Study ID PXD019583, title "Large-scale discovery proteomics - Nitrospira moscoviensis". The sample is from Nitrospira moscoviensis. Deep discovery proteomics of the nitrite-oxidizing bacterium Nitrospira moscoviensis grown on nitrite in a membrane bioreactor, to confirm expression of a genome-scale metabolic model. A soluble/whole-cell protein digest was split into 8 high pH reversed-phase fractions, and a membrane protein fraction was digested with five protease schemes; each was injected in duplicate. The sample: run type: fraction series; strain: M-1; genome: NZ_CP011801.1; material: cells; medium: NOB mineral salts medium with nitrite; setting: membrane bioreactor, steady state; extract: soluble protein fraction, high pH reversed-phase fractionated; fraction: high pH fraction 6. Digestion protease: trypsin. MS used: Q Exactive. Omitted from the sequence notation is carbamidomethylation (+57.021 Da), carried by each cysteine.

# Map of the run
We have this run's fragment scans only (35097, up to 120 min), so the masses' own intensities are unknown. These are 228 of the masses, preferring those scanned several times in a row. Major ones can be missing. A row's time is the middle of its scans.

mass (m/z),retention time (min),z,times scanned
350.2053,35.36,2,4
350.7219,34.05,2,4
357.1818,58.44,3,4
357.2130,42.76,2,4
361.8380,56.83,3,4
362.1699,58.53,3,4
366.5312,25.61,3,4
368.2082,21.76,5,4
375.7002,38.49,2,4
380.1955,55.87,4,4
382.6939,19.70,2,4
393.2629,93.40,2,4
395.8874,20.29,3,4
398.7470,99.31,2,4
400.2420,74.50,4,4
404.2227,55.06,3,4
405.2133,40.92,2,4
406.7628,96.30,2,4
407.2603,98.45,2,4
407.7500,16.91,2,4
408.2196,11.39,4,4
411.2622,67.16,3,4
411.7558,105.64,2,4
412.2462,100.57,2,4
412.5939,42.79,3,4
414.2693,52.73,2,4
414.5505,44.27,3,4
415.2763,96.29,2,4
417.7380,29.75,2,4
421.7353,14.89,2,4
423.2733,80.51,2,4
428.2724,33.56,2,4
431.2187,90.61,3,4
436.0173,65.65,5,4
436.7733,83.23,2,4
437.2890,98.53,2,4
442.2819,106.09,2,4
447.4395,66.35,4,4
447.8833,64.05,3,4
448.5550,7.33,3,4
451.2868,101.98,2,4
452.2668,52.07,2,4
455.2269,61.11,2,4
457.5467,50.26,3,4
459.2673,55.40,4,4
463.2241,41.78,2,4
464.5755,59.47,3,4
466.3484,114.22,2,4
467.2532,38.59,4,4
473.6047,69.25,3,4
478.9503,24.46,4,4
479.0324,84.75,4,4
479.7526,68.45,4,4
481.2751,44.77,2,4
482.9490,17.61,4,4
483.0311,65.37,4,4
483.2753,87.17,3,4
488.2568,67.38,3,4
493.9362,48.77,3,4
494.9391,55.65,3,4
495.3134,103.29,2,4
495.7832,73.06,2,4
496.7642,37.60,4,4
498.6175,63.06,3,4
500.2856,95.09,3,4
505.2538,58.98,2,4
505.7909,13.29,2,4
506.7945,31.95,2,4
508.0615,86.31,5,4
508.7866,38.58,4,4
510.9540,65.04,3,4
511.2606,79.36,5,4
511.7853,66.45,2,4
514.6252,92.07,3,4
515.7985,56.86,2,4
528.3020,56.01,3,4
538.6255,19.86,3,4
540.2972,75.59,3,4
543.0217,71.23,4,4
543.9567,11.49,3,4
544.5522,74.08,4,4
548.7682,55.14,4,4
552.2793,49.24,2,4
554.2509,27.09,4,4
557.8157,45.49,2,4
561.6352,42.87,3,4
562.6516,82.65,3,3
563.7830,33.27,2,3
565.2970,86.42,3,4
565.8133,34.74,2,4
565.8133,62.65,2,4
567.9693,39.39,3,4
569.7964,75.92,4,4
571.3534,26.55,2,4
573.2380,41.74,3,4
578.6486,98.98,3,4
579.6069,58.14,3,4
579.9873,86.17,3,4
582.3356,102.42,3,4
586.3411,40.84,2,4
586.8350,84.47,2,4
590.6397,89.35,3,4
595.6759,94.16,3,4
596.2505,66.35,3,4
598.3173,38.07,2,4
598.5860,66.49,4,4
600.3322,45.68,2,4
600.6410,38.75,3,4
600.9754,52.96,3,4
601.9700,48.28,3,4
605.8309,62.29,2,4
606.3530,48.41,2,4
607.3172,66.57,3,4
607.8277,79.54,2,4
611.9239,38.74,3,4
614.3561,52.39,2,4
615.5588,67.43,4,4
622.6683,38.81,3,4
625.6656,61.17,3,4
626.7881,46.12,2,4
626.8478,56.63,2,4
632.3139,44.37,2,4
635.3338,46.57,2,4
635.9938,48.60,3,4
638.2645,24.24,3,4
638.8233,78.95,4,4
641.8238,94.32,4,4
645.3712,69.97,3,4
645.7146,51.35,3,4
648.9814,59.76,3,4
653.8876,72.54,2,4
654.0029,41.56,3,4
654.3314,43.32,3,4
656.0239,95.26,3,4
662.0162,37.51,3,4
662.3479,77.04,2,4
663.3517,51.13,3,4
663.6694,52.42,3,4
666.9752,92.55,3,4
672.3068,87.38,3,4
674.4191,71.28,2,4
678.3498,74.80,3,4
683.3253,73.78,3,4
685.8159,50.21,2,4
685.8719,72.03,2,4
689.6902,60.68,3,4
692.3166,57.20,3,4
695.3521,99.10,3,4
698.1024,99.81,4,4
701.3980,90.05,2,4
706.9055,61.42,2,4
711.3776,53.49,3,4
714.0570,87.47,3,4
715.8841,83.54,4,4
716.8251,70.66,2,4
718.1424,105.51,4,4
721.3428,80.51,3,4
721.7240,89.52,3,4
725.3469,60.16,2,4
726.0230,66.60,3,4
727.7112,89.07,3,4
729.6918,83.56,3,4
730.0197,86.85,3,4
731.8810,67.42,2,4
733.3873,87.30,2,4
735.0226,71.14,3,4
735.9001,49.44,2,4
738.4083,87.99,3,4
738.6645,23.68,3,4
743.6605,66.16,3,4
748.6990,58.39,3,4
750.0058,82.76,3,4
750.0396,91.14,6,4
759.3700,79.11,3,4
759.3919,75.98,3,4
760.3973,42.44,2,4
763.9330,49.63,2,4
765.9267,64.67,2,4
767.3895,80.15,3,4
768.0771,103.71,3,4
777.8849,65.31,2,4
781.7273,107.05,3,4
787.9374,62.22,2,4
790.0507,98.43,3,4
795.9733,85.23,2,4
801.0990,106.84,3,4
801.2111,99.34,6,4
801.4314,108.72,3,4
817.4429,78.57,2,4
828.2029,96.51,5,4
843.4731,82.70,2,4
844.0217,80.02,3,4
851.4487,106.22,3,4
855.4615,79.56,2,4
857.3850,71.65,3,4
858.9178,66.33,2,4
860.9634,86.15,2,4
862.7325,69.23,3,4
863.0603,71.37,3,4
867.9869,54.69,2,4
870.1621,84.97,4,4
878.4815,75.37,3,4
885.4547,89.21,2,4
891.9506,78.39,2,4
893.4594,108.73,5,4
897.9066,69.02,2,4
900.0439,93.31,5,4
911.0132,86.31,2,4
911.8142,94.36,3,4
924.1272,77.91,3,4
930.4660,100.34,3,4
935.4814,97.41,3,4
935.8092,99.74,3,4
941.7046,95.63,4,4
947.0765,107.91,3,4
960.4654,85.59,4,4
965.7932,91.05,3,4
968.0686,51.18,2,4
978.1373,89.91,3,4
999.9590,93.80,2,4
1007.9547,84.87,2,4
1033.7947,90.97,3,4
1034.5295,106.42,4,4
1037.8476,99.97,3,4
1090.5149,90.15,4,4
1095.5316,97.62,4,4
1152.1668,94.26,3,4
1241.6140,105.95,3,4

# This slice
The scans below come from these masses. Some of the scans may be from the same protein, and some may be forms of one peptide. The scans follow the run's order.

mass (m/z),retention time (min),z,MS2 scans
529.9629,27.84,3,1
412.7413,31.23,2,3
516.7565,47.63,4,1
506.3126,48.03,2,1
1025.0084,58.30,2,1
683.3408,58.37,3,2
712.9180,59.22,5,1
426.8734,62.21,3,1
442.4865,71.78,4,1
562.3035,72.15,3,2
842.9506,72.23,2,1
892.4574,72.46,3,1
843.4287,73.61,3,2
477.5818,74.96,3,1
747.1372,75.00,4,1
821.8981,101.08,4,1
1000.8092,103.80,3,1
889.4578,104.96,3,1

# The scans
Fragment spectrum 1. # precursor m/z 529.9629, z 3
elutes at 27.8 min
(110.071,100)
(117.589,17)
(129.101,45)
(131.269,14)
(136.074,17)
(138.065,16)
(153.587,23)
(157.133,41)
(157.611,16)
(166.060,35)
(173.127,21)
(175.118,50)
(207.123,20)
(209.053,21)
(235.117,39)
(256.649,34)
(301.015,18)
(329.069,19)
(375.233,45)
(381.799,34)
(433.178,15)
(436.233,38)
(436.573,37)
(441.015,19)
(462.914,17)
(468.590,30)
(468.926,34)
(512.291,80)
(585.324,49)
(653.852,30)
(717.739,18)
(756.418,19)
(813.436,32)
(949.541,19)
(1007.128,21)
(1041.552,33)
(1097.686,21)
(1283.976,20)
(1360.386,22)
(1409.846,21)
Best hit: LAPHKDIGMLHTVR - 0.99
Protein: 6-carboxy-5,6,7,8-tetrahydropterin synthase (NITMOv2_4338, A0A0K2GIL9)
Labelled peaks: 175.118 [y1], 375.233 [y3], 512.291 [y4], 256.649 [y4²⁺], 756.418 [y6], 813.436 [y7], 1041.552 [y9], 585.324 [y10²⁺], 653.852 [y11²⁺], 468.590 [y12³⁺], 157.133 [a2], 207.123 [internal PH-CO], 235.117 [internal PH], 110.071 [Imm-H], 468.926 [y12³⁺ 13C]

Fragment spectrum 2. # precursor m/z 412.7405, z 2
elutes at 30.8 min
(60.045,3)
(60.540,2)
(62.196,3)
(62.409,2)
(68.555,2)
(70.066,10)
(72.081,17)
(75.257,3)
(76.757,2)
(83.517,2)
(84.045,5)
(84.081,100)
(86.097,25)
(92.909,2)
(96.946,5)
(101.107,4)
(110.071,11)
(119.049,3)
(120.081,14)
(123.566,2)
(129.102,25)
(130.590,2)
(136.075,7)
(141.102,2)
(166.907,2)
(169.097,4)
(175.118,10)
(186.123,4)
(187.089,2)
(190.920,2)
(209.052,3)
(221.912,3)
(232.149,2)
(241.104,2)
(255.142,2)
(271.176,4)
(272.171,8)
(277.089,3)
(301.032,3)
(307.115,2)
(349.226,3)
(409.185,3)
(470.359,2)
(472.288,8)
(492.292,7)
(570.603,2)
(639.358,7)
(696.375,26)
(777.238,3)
Best hit: KGFGFIR - 0.99
Protein: DNA-binding transcriptional repressor (cspE, A0A0K2GBE9)
Labelled peaks: 175.118 [y1], 492.292 [y4], 639.358 [y5], 696.375 [y6], 186.123 [b2], 271.176 [y2-NH3], 169.097 [b2-NH3], 101.107 [a1], 409.185 [internal GFGF], 84.081 [Imm-K-NH3], 86.097 [Imm-L/I], 120.081 [Imm-F]

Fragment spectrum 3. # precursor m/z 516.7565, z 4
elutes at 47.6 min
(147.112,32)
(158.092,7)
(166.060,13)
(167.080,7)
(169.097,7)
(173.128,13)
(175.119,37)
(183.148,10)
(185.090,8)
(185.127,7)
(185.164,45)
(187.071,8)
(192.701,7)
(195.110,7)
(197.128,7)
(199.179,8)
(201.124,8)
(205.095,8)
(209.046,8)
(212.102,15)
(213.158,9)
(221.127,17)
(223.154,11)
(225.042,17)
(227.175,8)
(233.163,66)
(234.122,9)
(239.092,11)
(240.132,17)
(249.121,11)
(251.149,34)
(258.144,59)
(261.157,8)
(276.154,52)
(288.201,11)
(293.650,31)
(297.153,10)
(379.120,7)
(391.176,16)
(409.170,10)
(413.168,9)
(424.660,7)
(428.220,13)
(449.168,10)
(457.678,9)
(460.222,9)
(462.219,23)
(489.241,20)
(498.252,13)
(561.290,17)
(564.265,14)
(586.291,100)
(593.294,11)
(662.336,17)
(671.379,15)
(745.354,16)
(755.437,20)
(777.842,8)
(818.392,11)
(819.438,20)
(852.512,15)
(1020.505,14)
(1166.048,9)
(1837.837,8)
Best hit: FILHM[Oxidation]EEKPNFTVADEK - 0.99
Protein: LemA family protein (NITMOv2_4640, A0A0K2GJ93)
Labelled peaks: 147.112 [y1], 276.154 [y2], 391.176 [y3], 462.219 [y4], 561.290 [y5], 662.336 [y6], 1020.505 [y9], 564.265 [y14³⁺], 261.157 [b2], 258.144 [y2-H2O], 233.163 [a2]

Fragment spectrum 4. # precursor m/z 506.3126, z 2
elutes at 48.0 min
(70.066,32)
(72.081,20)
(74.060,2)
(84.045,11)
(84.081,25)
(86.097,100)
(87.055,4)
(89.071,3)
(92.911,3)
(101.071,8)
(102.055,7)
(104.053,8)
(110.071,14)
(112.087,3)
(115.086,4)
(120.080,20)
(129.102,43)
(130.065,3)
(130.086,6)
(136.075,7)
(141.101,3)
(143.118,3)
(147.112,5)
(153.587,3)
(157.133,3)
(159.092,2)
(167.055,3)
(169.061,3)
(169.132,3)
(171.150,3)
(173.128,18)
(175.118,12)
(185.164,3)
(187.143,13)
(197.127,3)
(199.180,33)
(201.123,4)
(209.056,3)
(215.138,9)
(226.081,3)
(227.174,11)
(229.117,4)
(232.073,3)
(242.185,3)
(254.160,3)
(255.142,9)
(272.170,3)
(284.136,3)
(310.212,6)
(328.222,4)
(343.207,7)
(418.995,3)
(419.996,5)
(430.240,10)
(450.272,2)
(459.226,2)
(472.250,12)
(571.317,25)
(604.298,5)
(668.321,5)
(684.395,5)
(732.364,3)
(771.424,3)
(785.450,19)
Best hit: LLTIVEAPR - 0.99
Protein: Probable inorganic carbon transporter subunit DabA (dabA, A0A0K2GEZ8)
Labelled peaks: 175.118 [y1], 272.170 [y2], 343.207 [y3], 472.250 [y4], 571.317 [y5], 684.395 [y6], 785.450 [y7], 227.174 [b2], 328.222 [b3], 254.160 [y2-H2O], 255.142 [y2-NH3], 310.212 [b3-H2O], 199.180 [a2], 187.143 [internal LT-CO], 197.127 [internal LT-H2O], 201.123 [internal VE-CO], 215.138 [internal LT], 229.117 [internal VE], 70.066 [Imm-P], 72.081 [Imm-V], 74.060 [Imm-T], 84.045 [Imm-E-H2O], 86.097 [Imm-L/I], 102.055 [Imm-E], 112.087 [Imm-R-NH3]

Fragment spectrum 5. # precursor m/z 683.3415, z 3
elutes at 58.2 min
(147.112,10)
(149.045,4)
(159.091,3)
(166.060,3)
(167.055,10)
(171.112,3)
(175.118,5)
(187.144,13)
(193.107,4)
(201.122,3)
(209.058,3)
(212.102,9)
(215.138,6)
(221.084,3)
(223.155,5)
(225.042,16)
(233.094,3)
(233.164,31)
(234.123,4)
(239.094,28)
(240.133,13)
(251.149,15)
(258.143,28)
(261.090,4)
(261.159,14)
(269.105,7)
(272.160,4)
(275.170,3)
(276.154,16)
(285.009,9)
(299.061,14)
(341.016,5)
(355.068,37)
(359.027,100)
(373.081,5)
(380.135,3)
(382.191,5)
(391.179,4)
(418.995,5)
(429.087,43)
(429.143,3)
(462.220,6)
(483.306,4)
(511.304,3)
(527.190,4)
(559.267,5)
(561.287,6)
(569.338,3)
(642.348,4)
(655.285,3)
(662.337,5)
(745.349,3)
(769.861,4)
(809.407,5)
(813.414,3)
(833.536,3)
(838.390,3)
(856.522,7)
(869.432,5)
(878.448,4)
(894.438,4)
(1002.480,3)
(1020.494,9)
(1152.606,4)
Compared with scan 3, the neutral mass is about 15.99 Da lighter. Shared peaks include that scan's b2, y1, y2, y3, y4, y5, y6 and y9.
Best hit: FILHMEEKPNFTVADEK - 0.99
Protein: LemA family protein (NITMOv2_4640, A0A0K2GJ93)
Labelled peaks: 147.112 [y1], 276.154 [y2], 391.179 [y3], 462.220 [y4], 561.287 [y5], 662.337 [y6], 809.407 [y7], 1020.494 [y9], 894.438 [y15²⁺], 261.159 [b2], 511.304 [b4], 642.348 [b5], 258.143 [y2-H2O], 1002.480 [y9-H2O], 233.164 [a2], 483.306 [a4], 272.160 [internal TVA], 382.191 [internal LHM], 527.190 [internal HMEE]

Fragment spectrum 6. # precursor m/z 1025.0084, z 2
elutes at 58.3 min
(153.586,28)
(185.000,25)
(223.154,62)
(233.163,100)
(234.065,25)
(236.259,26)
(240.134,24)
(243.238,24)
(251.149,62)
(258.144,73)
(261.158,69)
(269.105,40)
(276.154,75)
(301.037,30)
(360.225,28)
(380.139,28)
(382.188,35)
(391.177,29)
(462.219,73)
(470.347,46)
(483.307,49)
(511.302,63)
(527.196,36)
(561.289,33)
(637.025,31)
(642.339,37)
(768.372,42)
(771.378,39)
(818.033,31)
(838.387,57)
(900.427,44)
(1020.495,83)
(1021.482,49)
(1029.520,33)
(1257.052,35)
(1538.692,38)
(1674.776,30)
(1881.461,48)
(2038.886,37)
Best hit: FILHMEEKPNFTVADEK as its M+1 isotope - 0.85 or FILHMEEKPN[Deamidated]FTVADEK - 0.15
Either deamidation, or the instrument picked a heavier isotope.
Protein: LemA family protein (NITMOv2_4640, A0A0K2GJ93)
Labelled peaks for the first candidate: 276.154 [y2], 391.177 [y3], 462.219 [y4], 561.289 [y5], 1020.495 [y9], 1674.776 [y14], 261.158 [b2], 511.302 [b4], 642.339 [b5], 771.378 [b6], 900.427 [b7], 258.144 [y2-H2O], 233.163 [a2], 483.307 [a4], 223.154 [internal LH-CO], 251.149 [internal LH], 269.105 [internal HM], 382.188 [internal LHM]

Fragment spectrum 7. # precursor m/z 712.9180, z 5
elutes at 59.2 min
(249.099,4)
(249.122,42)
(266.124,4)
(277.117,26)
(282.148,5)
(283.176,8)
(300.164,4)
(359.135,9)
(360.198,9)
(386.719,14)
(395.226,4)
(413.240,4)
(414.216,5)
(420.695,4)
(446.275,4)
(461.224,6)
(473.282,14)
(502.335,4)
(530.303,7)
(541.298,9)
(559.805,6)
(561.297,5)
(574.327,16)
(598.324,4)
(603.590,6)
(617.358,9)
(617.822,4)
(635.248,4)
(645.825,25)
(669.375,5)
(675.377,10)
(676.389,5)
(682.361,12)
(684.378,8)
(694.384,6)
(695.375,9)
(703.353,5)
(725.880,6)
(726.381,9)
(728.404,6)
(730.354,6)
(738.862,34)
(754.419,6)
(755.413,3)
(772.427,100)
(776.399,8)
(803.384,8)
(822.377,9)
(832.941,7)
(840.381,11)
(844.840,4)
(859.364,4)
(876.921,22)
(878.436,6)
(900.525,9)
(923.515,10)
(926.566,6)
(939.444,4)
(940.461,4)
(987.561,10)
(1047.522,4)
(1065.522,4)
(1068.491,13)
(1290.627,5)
Best hit: unidentified

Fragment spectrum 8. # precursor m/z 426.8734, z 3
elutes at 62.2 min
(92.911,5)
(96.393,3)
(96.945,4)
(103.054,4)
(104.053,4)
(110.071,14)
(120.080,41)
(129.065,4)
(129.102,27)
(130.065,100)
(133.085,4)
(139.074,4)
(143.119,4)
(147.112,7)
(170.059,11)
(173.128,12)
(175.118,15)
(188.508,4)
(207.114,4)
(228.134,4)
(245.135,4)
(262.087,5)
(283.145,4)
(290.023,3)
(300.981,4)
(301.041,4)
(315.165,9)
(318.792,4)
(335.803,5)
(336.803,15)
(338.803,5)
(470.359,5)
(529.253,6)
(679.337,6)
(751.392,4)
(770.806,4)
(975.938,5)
Best hit: unidentified

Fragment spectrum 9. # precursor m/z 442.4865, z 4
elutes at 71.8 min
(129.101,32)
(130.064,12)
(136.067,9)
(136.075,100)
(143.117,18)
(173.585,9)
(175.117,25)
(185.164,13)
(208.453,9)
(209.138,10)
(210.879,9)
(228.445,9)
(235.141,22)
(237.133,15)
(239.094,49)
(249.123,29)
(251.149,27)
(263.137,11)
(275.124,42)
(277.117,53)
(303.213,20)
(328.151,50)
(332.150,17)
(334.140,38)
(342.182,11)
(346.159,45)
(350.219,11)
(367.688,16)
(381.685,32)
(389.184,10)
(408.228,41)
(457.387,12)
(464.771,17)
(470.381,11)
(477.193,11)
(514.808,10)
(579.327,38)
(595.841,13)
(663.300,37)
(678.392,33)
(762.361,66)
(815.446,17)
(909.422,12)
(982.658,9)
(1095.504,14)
Best hit: FEEAVYVLHVFEKR as its M+1 isotope - 0.99
Protein: Phage-related protein (NITMOv2_4365, A0A0K2GIH4)
Labelled peaks: 175.117 [y1], 303.213 [y2], 579.327 [y4], 678.392 [y5], 815.446 [y6], 408.228 [y6²⁺], 464.771 [y7²⁺], 595.841 [y9²⁺], 277.117 [b2], 477.193 [b4], 249.123 [a2], 350.219 [internal VLH], 136.075 [Imm-Y]

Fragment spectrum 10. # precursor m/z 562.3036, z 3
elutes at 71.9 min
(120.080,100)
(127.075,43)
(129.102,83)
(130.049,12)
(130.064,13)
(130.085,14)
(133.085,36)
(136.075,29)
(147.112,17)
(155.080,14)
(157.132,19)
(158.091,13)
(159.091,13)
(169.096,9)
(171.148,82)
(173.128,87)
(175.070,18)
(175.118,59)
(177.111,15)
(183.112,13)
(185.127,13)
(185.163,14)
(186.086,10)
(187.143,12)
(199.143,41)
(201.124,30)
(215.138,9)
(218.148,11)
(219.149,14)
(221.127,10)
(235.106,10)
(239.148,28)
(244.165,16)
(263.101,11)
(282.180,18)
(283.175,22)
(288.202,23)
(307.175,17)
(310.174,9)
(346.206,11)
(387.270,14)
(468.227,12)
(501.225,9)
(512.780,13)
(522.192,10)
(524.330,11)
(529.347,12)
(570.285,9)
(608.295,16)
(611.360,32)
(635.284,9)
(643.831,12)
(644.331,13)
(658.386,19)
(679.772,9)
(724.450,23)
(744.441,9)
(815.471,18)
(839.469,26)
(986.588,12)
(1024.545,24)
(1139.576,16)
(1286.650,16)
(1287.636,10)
Best hit: VVTVFDGQDLSHVLR - 0.99
Protein: 6-carboxy-5,6,7,8-tetrahydropterin synthase (NITMOv2_4338, A0A0K2GIL9)
Labelled peaks: 175.118 [y1], 288.202 [y2], 387.270 [y3], 524.330 [y4], 611.360 [y5], 724.450 [y6], 839.469 [y7], 1024.545 [y9], 512.780 [y9²⁺], 1139.576 [y10], 570.285 [y10²⁺], 1286.650 [y11], 643.831 [y11²⁺], 199.143 [b2], 158.091 [y1-NH3], 282.180 [b3-H2O], 171.148 [a2], 120.080 [Imm-F], 644.331 [y11²⁺ 13C]

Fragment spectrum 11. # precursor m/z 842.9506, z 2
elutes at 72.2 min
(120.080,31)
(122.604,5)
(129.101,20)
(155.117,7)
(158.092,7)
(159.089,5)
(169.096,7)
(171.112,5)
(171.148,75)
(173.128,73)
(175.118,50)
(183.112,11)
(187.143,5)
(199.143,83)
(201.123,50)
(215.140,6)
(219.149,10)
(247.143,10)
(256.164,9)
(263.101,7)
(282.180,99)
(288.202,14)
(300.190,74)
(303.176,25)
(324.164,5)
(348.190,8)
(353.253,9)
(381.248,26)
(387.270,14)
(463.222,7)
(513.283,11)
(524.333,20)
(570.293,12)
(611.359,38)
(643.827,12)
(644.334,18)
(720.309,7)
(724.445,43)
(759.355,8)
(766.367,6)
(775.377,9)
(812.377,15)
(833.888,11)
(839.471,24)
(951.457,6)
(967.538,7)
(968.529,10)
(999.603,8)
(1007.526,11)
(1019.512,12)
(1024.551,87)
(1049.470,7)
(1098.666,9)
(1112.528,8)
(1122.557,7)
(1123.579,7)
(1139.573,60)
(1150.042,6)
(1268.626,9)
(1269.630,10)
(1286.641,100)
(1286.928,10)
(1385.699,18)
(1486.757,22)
Same neutral mass as scan 10, in a different charge state and at about the same time. The peaks in common include scan 10's y5, y6, y7, y9, y10, y10²⁺, y11 and y11²⁺.
Best hit: VVTVFDGQDLSHVLR - 0.99
Protein: 6-carboxy-5,6,7,8-tetrahydropterin synthase (NITMOv2_4338, A0A0K2GIL9)
Labelled peaks: 175.118 [y1], 288.202 [y2], 387.270 [y3], 524.333 [y4], 611.359 [y5], 724.445 [y6], 839.471 [y7], 967.538 [y8], 1024.551 [y9], 1139.573 [y10], 570.293 [y10²⁺], 1286.641 [y11], 643.827 [y11²⁺], 1385.699 [y12], 1486.757 [y13], 199.143 [b2], 300.190 [b3], 158.092 [y1-NH3], 1007.526 [y9-NH3], 1122.557 [y10-NH3], 1268.626 [y11-H2O], 1269.630 [y11-NH3], 282.180 [b3-H2O], 381.248 [b4-H2O], 171.148 [a2], 173.128 [internal VT-CO], 183.112 [internal VT-H2O], 201.123 [internal VT], 219.149 [internal VF-CO], 247.143 [internal VF], 263.101 [internal FD], 324.164 [internal SHV], 348.190 [internal TVF], 120.080 [Imm-F], 644.334 [y11²⁺ 13C]

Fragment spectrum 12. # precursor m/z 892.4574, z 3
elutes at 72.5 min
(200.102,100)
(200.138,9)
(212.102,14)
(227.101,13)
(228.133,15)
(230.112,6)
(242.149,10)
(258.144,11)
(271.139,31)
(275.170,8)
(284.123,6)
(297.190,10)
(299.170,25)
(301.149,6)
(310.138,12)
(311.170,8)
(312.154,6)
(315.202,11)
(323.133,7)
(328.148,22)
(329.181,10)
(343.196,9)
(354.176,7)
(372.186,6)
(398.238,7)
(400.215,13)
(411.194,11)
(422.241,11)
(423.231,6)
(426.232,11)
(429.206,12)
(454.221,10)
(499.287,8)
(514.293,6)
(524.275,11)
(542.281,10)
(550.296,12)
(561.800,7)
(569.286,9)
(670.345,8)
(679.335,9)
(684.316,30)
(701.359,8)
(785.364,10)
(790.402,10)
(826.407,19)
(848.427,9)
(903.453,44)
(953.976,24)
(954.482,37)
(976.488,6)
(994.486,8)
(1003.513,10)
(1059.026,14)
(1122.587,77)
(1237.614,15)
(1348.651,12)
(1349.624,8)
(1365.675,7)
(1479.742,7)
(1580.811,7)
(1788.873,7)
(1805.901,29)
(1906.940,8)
Best hit: AQATGIQVTPETLQDPAKFEQFQK - 0.99
Protein: LemA family protein (NITMOv2_4640, A0A0K2GJ93)
Labelled peaks: 275.170 [y2], 422.241 [y3], 550.296 [y4], 679.335 [y5], 826.407 [y6], 1122.587 [y9], 561.800 [y9²⁺], 1237.614 [y10], 1365.675 [y11], 790.402 [y13²⁺], 1805.901 [y15], 903.453 [y15²⁺], 1906.940 [y16], 953.976 [y16²⁺], 1003.513 [y17²⁺], 200.102 [b2], 271.139 [b3], 372.186 [b4], 429.206 [b5], 670.345 [b7], 258.144 [y2-NH3], 1348.651 [y11-NH3], 1788.873 [y15-NH3], 1059.026 [y18-NH3²⁺], 354.176 [b4-H2O], 411.194 [b5-H2O], 524.275 [b6-H2O], 200.138 [internal AK], 212.102 [internal ATG-H2O], 227.101 [internal PE], 228.133 [internal QV], 230.112 [internal ATG], 242.149 [internal IQ], 284.123 [internal DPA], 297.190 [internal PAK], 299.170 [internal GIQ], 301.149 [internal QAT], 310.138 [internal TPE-H2O], 311.170 [internal QVT-H2O], 328.148 [internal TPE], 329.181 [internal QVT], 343.196 [internal TLQ], 398.238 [internal GIQV], 400.215 [internal TGIQ], 426.232 [internal QVTP], 684.316 [internal PETLQD], 701.359 [internal PAKFEQ], 954.482 [y16²⁺ 13C]

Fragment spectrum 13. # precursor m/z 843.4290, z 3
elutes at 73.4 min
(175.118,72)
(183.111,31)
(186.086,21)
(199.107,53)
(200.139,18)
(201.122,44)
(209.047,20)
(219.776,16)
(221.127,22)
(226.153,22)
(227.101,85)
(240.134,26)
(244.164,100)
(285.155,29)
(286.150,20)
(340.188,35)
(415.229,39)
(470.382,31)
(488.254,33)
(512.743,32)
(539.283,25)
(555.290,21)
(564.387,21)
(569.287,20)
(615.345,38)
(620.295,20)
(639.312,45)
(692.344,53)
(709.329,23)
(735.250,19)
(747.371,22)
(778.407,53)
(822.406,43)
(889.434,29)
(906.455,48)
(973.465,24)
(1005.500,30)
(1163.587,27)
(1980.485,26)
Best hit: LDPELAQAHYNLGTVQYSLGNPK - 0.90
Protein: Uncharacterized protein (NITMOv2_0793, A0A0K2G8E1)
Labelled peaks: 244.164 [y2], 415.229 [y4], 615.345 [y6], 778.407 [y7], 906.455 [y8], 1163.587 [y11], 488.254 [b9²⁺], 226.153 [y2-H2O], 889.434 [y8-NH3], 201.122 [a2], 285.155 [internal NLG], 340.188 [internal PEL], 539.283 [internal PELAQ]

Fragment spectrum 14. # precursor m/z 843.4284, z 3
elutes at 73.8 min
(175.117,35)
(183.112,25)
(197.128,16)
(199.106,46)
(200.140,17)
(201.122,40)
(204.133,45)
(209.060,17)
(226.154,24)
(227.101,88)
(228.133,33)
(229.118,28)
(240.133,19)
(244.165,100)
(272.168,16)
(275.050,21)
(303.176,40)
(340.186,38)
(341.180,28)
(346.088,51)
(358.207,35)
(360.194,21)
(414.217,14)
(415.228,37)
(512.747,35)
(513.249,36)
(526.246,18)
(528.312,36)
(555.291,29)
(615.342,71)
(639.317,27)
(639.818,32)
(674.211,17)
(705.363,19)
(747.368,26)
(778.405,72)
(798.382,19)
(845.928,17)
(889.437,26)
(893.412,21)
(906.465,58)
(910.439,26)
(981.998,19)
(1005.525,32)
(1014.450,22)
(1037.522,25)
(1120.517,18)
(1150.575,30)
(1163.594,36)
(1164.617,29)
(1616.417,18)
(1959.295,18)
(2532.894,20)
Same precursor as scan 13 and at about the same time. The peaks in common include that scan's y2, y4, y6, y7, y8 and y11.
Best hit: LDPELAQAHYNLGTVQYSLGNPK - 0.99
Protein: Uncharacterized protein (NITMOv2_0793, A0A0K2G8E1)
Labelled peaks: 244.165 [y2], 358.207 [y3], 415.228 [y4], 528.312 [y5], 615.342 [y6], 778.405 [y7], 906.465 [y8], 1005.525 [y9], 1163.594 [y11], 845.928 [y15²⁺], 1037.522 [y19²⁺], 1150.575 [y21²⁺], 229.118 [b2], 226.154 [y2-H2O], 341.180 [y3-NH3], 889.437 [y8-NH3], 201.122 [a2], 340.186 [internal PEL]

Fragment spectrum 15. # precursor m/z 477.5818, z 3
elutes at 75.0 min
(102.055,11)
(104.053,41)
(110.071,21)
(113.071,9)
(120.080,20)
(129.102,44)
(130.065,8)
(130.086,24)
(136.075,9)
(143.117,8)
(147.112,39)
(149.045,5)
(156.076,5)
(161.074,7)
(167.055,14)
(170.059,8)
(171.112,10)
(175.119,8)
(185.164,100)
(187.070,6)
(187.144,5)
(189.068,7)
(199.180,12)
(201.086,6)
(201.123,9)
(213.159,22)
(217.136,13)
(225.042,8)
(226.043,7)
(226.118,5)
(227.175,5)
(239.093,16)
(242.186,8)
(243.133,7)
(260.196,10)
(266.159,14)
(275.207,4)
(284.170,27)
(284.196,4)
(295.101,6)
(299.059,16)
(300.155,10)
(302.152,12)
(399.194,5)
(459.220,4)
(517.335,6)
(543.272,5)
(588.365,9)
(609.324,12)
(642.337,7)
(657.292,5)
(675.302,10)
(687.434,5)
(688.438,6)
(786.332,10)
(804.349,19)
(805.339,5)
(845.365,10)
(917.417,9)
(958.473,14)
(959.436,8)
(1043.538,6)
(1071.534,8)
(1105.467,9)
Best hit: VLLGMIEEFDHK - 0.99
Protein: 6-carboxy-5,6,7,8-tetrahydropterin synthase (NITMOv2_4338, A0A0K2GIL9)
Labelled peaks: 147.112 [y1], 284.170 [y2], 399.194 [y3], 675.302 [y5], 804.349 [y6], 459.220 [y7²⁺], 213.159 [b2], 129.102 [y1-H2O], 130.086 [y1-NH3], 266.159 [y2-H2O], 657.292 [y5-H2O], 786.332 [y6-H2O], 185.164 [a2], 143.117 [internal LG-CO], 161.074 [internal GM-CO], 171.112 [internal LG], 189.068 [internal GM], 199.180 [internal LL-CO], 227.175 [internal LL], 243.133 [internal IE], 284.196 [internal LLG], 302.152 [internal LGM], 102.055 [Imm-E], 104.053 [Imm-M], 110.071 [Imm-H], 120.080 [Imm-F]

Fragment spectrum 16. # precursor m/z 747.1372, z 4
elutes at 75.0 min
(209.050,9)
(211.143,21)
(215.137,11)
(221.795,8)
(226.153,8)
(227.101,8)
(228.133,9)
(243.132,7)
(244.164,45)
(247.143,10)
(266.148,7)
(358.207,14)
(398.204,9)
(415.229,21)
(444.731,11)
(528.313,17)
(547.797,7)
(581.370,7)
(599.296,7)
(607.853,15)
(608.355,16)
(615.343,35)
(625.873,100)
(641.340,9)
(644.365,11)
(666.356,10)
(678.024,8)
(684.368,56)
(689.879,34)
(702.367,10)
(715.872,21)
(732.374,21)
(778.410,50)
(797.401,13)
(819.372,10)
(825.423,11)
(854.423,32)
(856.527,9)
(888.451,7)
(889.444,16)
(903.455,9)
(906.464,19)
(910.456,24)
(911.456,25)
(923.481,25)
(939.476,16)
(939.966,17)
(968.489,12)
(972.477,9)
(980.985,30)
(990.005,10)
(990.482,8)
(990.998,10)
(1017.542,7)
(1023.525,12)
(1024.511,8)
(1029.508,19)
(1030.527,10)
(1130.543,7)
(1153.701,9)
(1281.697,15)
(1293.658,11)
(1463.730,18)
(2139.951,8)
Best hit: EAVRLDPELAQAHYNLGTVQYSLGNPK as its M+2 isotope - 0.99
Protein: Uncharacterized protein (NITMOv2_0793, A0A0K2G8E1)
Labelled peaks: 244.164 [y2], 358.207 [y3], 415.229 [y4], 528.313 [y5], 615.343 [y6], 778.410 [y7], 906.464 [y8], 980.985 [y18²⁺], 684.368 [b6], 910.456 [b8], 547.797 [b10²⁺], 1293.658 [b12], 715.872 [b13²⁺], 797.401 [b14²⁺], 854.423 [b15²⁺], 939.476 [b17²⁺], 990.005 [b18²⁺], 226.153 [y2-H2O], 398.204 [y4-NH3], 888.451 [y8-H2O], 889.444 [y8-NH3], 444.731 [y8-H2O²⁺], 972.477 [y18-NH3²⁺], 666.356 [b6-H2O], 1030.527 [b19-H2O²⁺], 215.137 [internal EL-CO], 227.101 [internal PE], 228.133 [internal NL], 243.132 [internal EL], 911.456 [b8 13C]

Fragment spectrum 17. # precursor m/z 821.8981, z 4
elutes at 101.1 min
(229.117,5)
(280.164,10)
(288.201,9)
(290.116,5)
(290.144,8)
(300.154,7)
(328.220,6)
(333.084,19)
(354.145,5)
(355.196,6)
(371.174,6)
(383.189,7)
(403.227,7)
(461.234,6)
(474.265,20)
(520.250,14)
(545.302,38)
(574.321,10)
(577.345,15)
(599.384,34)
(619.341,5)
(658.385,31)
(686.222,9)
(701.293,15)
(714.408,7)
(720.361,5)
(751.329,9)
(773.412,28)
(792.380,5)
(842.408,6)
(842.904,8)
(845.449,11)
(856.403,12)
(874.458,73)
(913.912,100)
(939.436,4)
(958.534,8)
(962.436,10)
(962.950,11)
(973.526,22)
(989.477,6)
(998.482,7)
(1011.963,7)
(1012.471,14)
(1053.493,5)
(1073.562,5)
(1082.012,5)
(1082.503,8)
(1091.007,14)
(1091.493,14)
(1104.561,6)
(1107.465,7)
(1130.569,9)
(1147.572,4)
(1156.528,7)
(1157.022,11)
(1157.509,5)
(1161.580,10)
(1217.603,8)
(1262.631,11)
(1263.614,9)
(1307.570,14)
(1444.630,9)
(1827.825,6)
Best hit: AGRDWDCFVTVHGPIDPVTGMVTDIAALDR - 0.99
Protein: 6-carboxy-5,6,7,8-tetrahydropterin synthase (NITMOv2_4338, A0A0K2GIL9)
Labelled peaks: 290.144 [y2], 403.227 [y3], 474.265 [y4], 545.302 [y5], 658.385 [y6], 773.412 [y7], 874.458 [y8], 973.526 [y9], 1104.561 [y10], 1161.580 [y11], 1262.631 [y12], 701.293 [b6], 1107.465 [b9], 1307.570 [b11], 1444.630 [b12], 751.329 [b13²⁺], 856.403 [b15²⁺], 913.912 [b16²⁺], 962.436 [b17²⁺], 1011.963 [b18²⁺], 1091.007 [b20²⁺], 1156.528 [b21²⁺], 1130.569 [y22-NH3²⁺], 1053.493 [b19-H2O²⁺], 1082.012 [b20-H2O²⁺], 1082.503 [b20-NH3²⁺], 229.117 [internal ID], 290.116 [internal TGM], 300.154 [internal DIA], 355.196 [internal PVTG], 383.189 [internal GPID], 1012.471 [b18²⁺ 13C], 1157.022 [b21²⁺ 13C]

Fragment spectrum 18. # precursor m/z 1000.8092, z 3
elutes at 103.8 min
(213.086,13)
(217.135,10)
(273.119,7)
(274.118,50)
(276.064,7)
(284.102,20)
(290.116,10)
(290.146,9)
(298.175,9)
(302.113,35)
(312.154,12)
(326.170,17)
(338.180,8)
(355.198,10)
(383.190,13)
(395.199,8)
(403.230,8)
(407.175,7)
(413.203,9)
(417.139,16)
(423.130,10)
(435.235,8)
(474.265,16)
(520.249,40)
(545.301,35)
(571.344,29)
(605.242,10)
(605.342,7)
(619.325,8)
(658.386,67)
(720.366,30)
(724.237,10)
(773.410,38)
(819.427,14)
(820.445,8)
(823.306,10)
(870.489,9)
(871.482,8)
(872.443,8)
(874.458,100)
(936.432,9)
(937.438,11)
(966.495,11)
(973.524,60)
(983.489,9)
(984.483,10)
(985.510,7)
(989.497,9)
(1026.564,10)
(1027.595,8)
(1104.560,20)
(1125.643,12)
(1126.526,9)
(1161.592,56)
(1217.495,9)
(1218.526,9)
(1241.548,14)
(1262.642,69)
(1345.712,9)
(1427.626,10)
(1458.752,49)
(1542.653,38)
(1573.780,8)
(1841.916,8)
Relative to scan 17, the neutral mass is about 284.16 Da lighter. Shared peaks include that scan's y5, y6, y7, y8, y9, y10, y11 and y12. Moved by the same mass: scan 17's b6 to 417.139 (b3 here), b9 to 823.306 (b6 here).
Best hit: DWDCFVTVHGPIDPVTGMVTDIAALDR - 0.99
Protein: 6-carboxy-5,6,7,8-tetrahydropterin synthase (NITMOv2_4338, A0A0K2GIL9)
Labelled peaks: 290.146 [y2], 403.230 [y3], 474.265 [y4], 545.301 [y5], 658.386 [y6], 773.410 [y7], 874.458 [y8], 973.524 [y9], 1104.560 [y10], 1161.592 [y11], 1262.642 [y12], 1458.752 [y14], 1573.780 [y15], 989.497 [y19²⁺], 302.113 [b2], 417.139 [b3], 724.237 [b5], 823.306 [b6], 1217.495 [b10], 1427.626 [b12], 1542.653 [b13], 273.119 [y2-NH3], 284.102 [b2-H2O], 274.118 [a2], 213.086 [internal DP], 276.064 [internal DC], 290.116 [internal TGM], 298.175 [internal PVT], 312.154 [internal DPV], 326.170 [internal PID], 338.180 [internal TVH], 355.198 [internal PVTG], 383.190 [internal GPID], 395.199 [internal TVHG], 407.175 [internal CFV], 413.203 [internal DPVT], 423.130 [internal DCF]

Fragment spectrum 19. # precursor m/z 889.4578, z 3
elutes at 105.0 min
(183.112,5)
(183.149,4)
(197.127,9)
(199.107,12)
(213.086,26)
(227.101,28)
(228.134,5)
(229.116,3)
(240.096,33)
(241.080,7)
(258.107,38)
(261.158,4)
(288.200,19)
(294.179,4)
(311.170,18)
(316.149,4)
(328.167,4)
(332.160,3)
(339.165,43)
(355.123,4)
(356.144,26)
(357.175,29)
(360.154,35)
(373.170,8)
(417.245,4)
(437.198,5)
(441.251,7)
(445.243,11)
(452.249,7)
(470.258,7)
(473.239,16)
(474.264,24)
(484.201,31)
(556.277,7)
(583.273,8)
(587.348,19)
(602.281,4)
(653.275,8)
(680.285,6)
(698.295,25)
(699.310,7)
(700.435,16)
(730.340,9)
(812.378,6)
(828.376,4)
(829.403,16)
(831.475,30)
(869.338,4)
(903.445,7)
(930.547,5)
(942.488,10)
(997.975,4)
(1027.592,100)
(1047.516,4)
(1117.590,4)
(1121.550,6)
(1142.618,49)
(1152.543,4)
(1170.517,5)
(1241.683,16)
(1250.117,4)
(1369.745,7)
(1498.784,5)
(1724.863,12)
Best hit: EQVLPDFLPEEQVDPVMLLGELR - 0.99
Protein: Uncharacterized protein (NITMOv2_0793, A0A0K2G8E1)
Labelled peaks: 288.200 [y2], 417.245 [y3], 474.264 [y4], 587.348 [y5], 294.179 [y5²⁺], 700.435 [y6], 831.475 [y7], 930.547 [y8], 1027.592 [y9], 1142.618 [y10], 1241.683 [y11], 1369.745 [y12], 1498.784 [y13], 1724.863 [y15], 258.107 [b2], 357.175 [b3], 470.258 [b4], 829.403 [b7], 942.488 [b8], 240.096 [b2-H2O], 241.080 [b2-NH3], 339.165 [b3-H2O], 452.249 [b4-H2O], 812.378 [b7-NH3], 197.127 [internal PV], 199.107 [internal PE-CO], 213.086 [internal PD], 227.101 [internal PE], 228.134 [internal QV], 261.158 [internal FL], 328.167 [internal PVM], 356.144 [internal PEE], 360.154 [internal PDF], 441.251 [internal PVML], 473.239 [internal LPDF], 484.201 [internal PEEQ], 583.273 [internal PEEQV], 698.295 [internal PEEQVD]

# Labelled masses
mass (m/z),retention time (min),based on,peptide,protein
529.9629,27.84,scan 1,LAPHKDIGMLHTVR,"6-carboxy-5,6,7,8-tetrahydropterin synthase (A0A0K2GIL9)"
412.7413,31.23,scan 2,KGFGFIR,cspE
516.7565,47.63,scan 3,FILHM[Oxidation]EEKPNFTVADEK,LemA family protein (A0A0K2GJ93)
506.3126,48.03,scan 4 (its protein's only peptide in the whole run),LLTIVEAPR,dabA (rests on one peptide)
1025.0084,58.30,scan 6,FILHMEEKPNFTVADEK as its M+1 isotope,LemA family protein (A0A0K2GJ93)
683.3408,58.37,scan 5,FILHMEEKPNFTVADEK,LemA family protein (A0A0K2GJ93)
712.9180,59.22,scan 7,unknown,-
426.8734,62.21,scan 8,unknown,-
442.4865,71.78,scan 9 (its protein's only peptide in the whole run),FEEAVYVLHVFEKR as its M+1 isotope,Phage-related protein (A0A0K2GIH4) (rests on one peptide)
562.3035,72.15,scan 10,VVTVFDGQDLSHVLR,"6-carboxy-5,6,7,8-tetrahydropterin synthase (A0A0K2GIL9)"
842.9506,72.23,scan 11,VVTVFDGQDLSHVLR,"6-carboxy-5,6,7,8-tetrahydropterin synthase (A0A0K2GIL9)"
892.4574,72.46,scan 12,AQATGIQVTPETLQDPAKFEQFQK,LemA family protein (A0A0K2GJ93)
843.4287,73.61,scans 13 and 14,LDPELAQAHYNLGTVQYSLGNPK,Uncharacterized protein (A0A0K2G8E1)
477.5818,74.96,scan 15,VLLGMIEEFDHK,"6-carboxy-5,6,7,8-tetrahydropterin synthase (A0A0K2GIL9)"
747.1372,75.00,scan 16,EAVRLDPELAQAHYNLGTVQYSLGNPK as its M+2 isotope,Uncharacterized protein (A0A0K2G8E1)
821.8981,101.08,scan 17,AGRDWDCFVTVHGPIDPVTGMVTDIAALDR,"6-carboxy-5,6,7,8-tetrahydropterin synthase (A0A0K2GIL9)"
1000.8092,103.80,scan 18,DWDCFVTVHGPIDPVTGMVTDIAALDR,"6-carboxy-5,6,7,8-tetrahydropterin synthase (A0A0K2GIL9)"
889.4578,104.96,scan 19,EQVLPDFLPEEQVDPVMLLGELR,Uncharacterized protein (A0A0K2G8E1)

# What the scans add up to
- Scans 1, 10, 11, 15, 17 and 18: 5 peptides of 6-carboxy-5,6,7,8-tetrahydropterin synthase (NITMOv2_4338, A0A0K2GIL9). These scans cover residues 71-82, 109-122, 158-187 and 193-207 of its 250 residues.
- Scans 3, 5, 6 and 12: 2 peptides of LemA family protein (NITMOv2_4640, A0A0K2GJ93). These scans cover residues 79-102 and 173-189 of its 199 residues.
- Scans 13, 14, 16 and 19: 3 peptides of Uncharacterized protein (NITMOv2_0793, A0A0K2G8E1). These scans cover residues 50-72 and 141-167 of its 414 residues.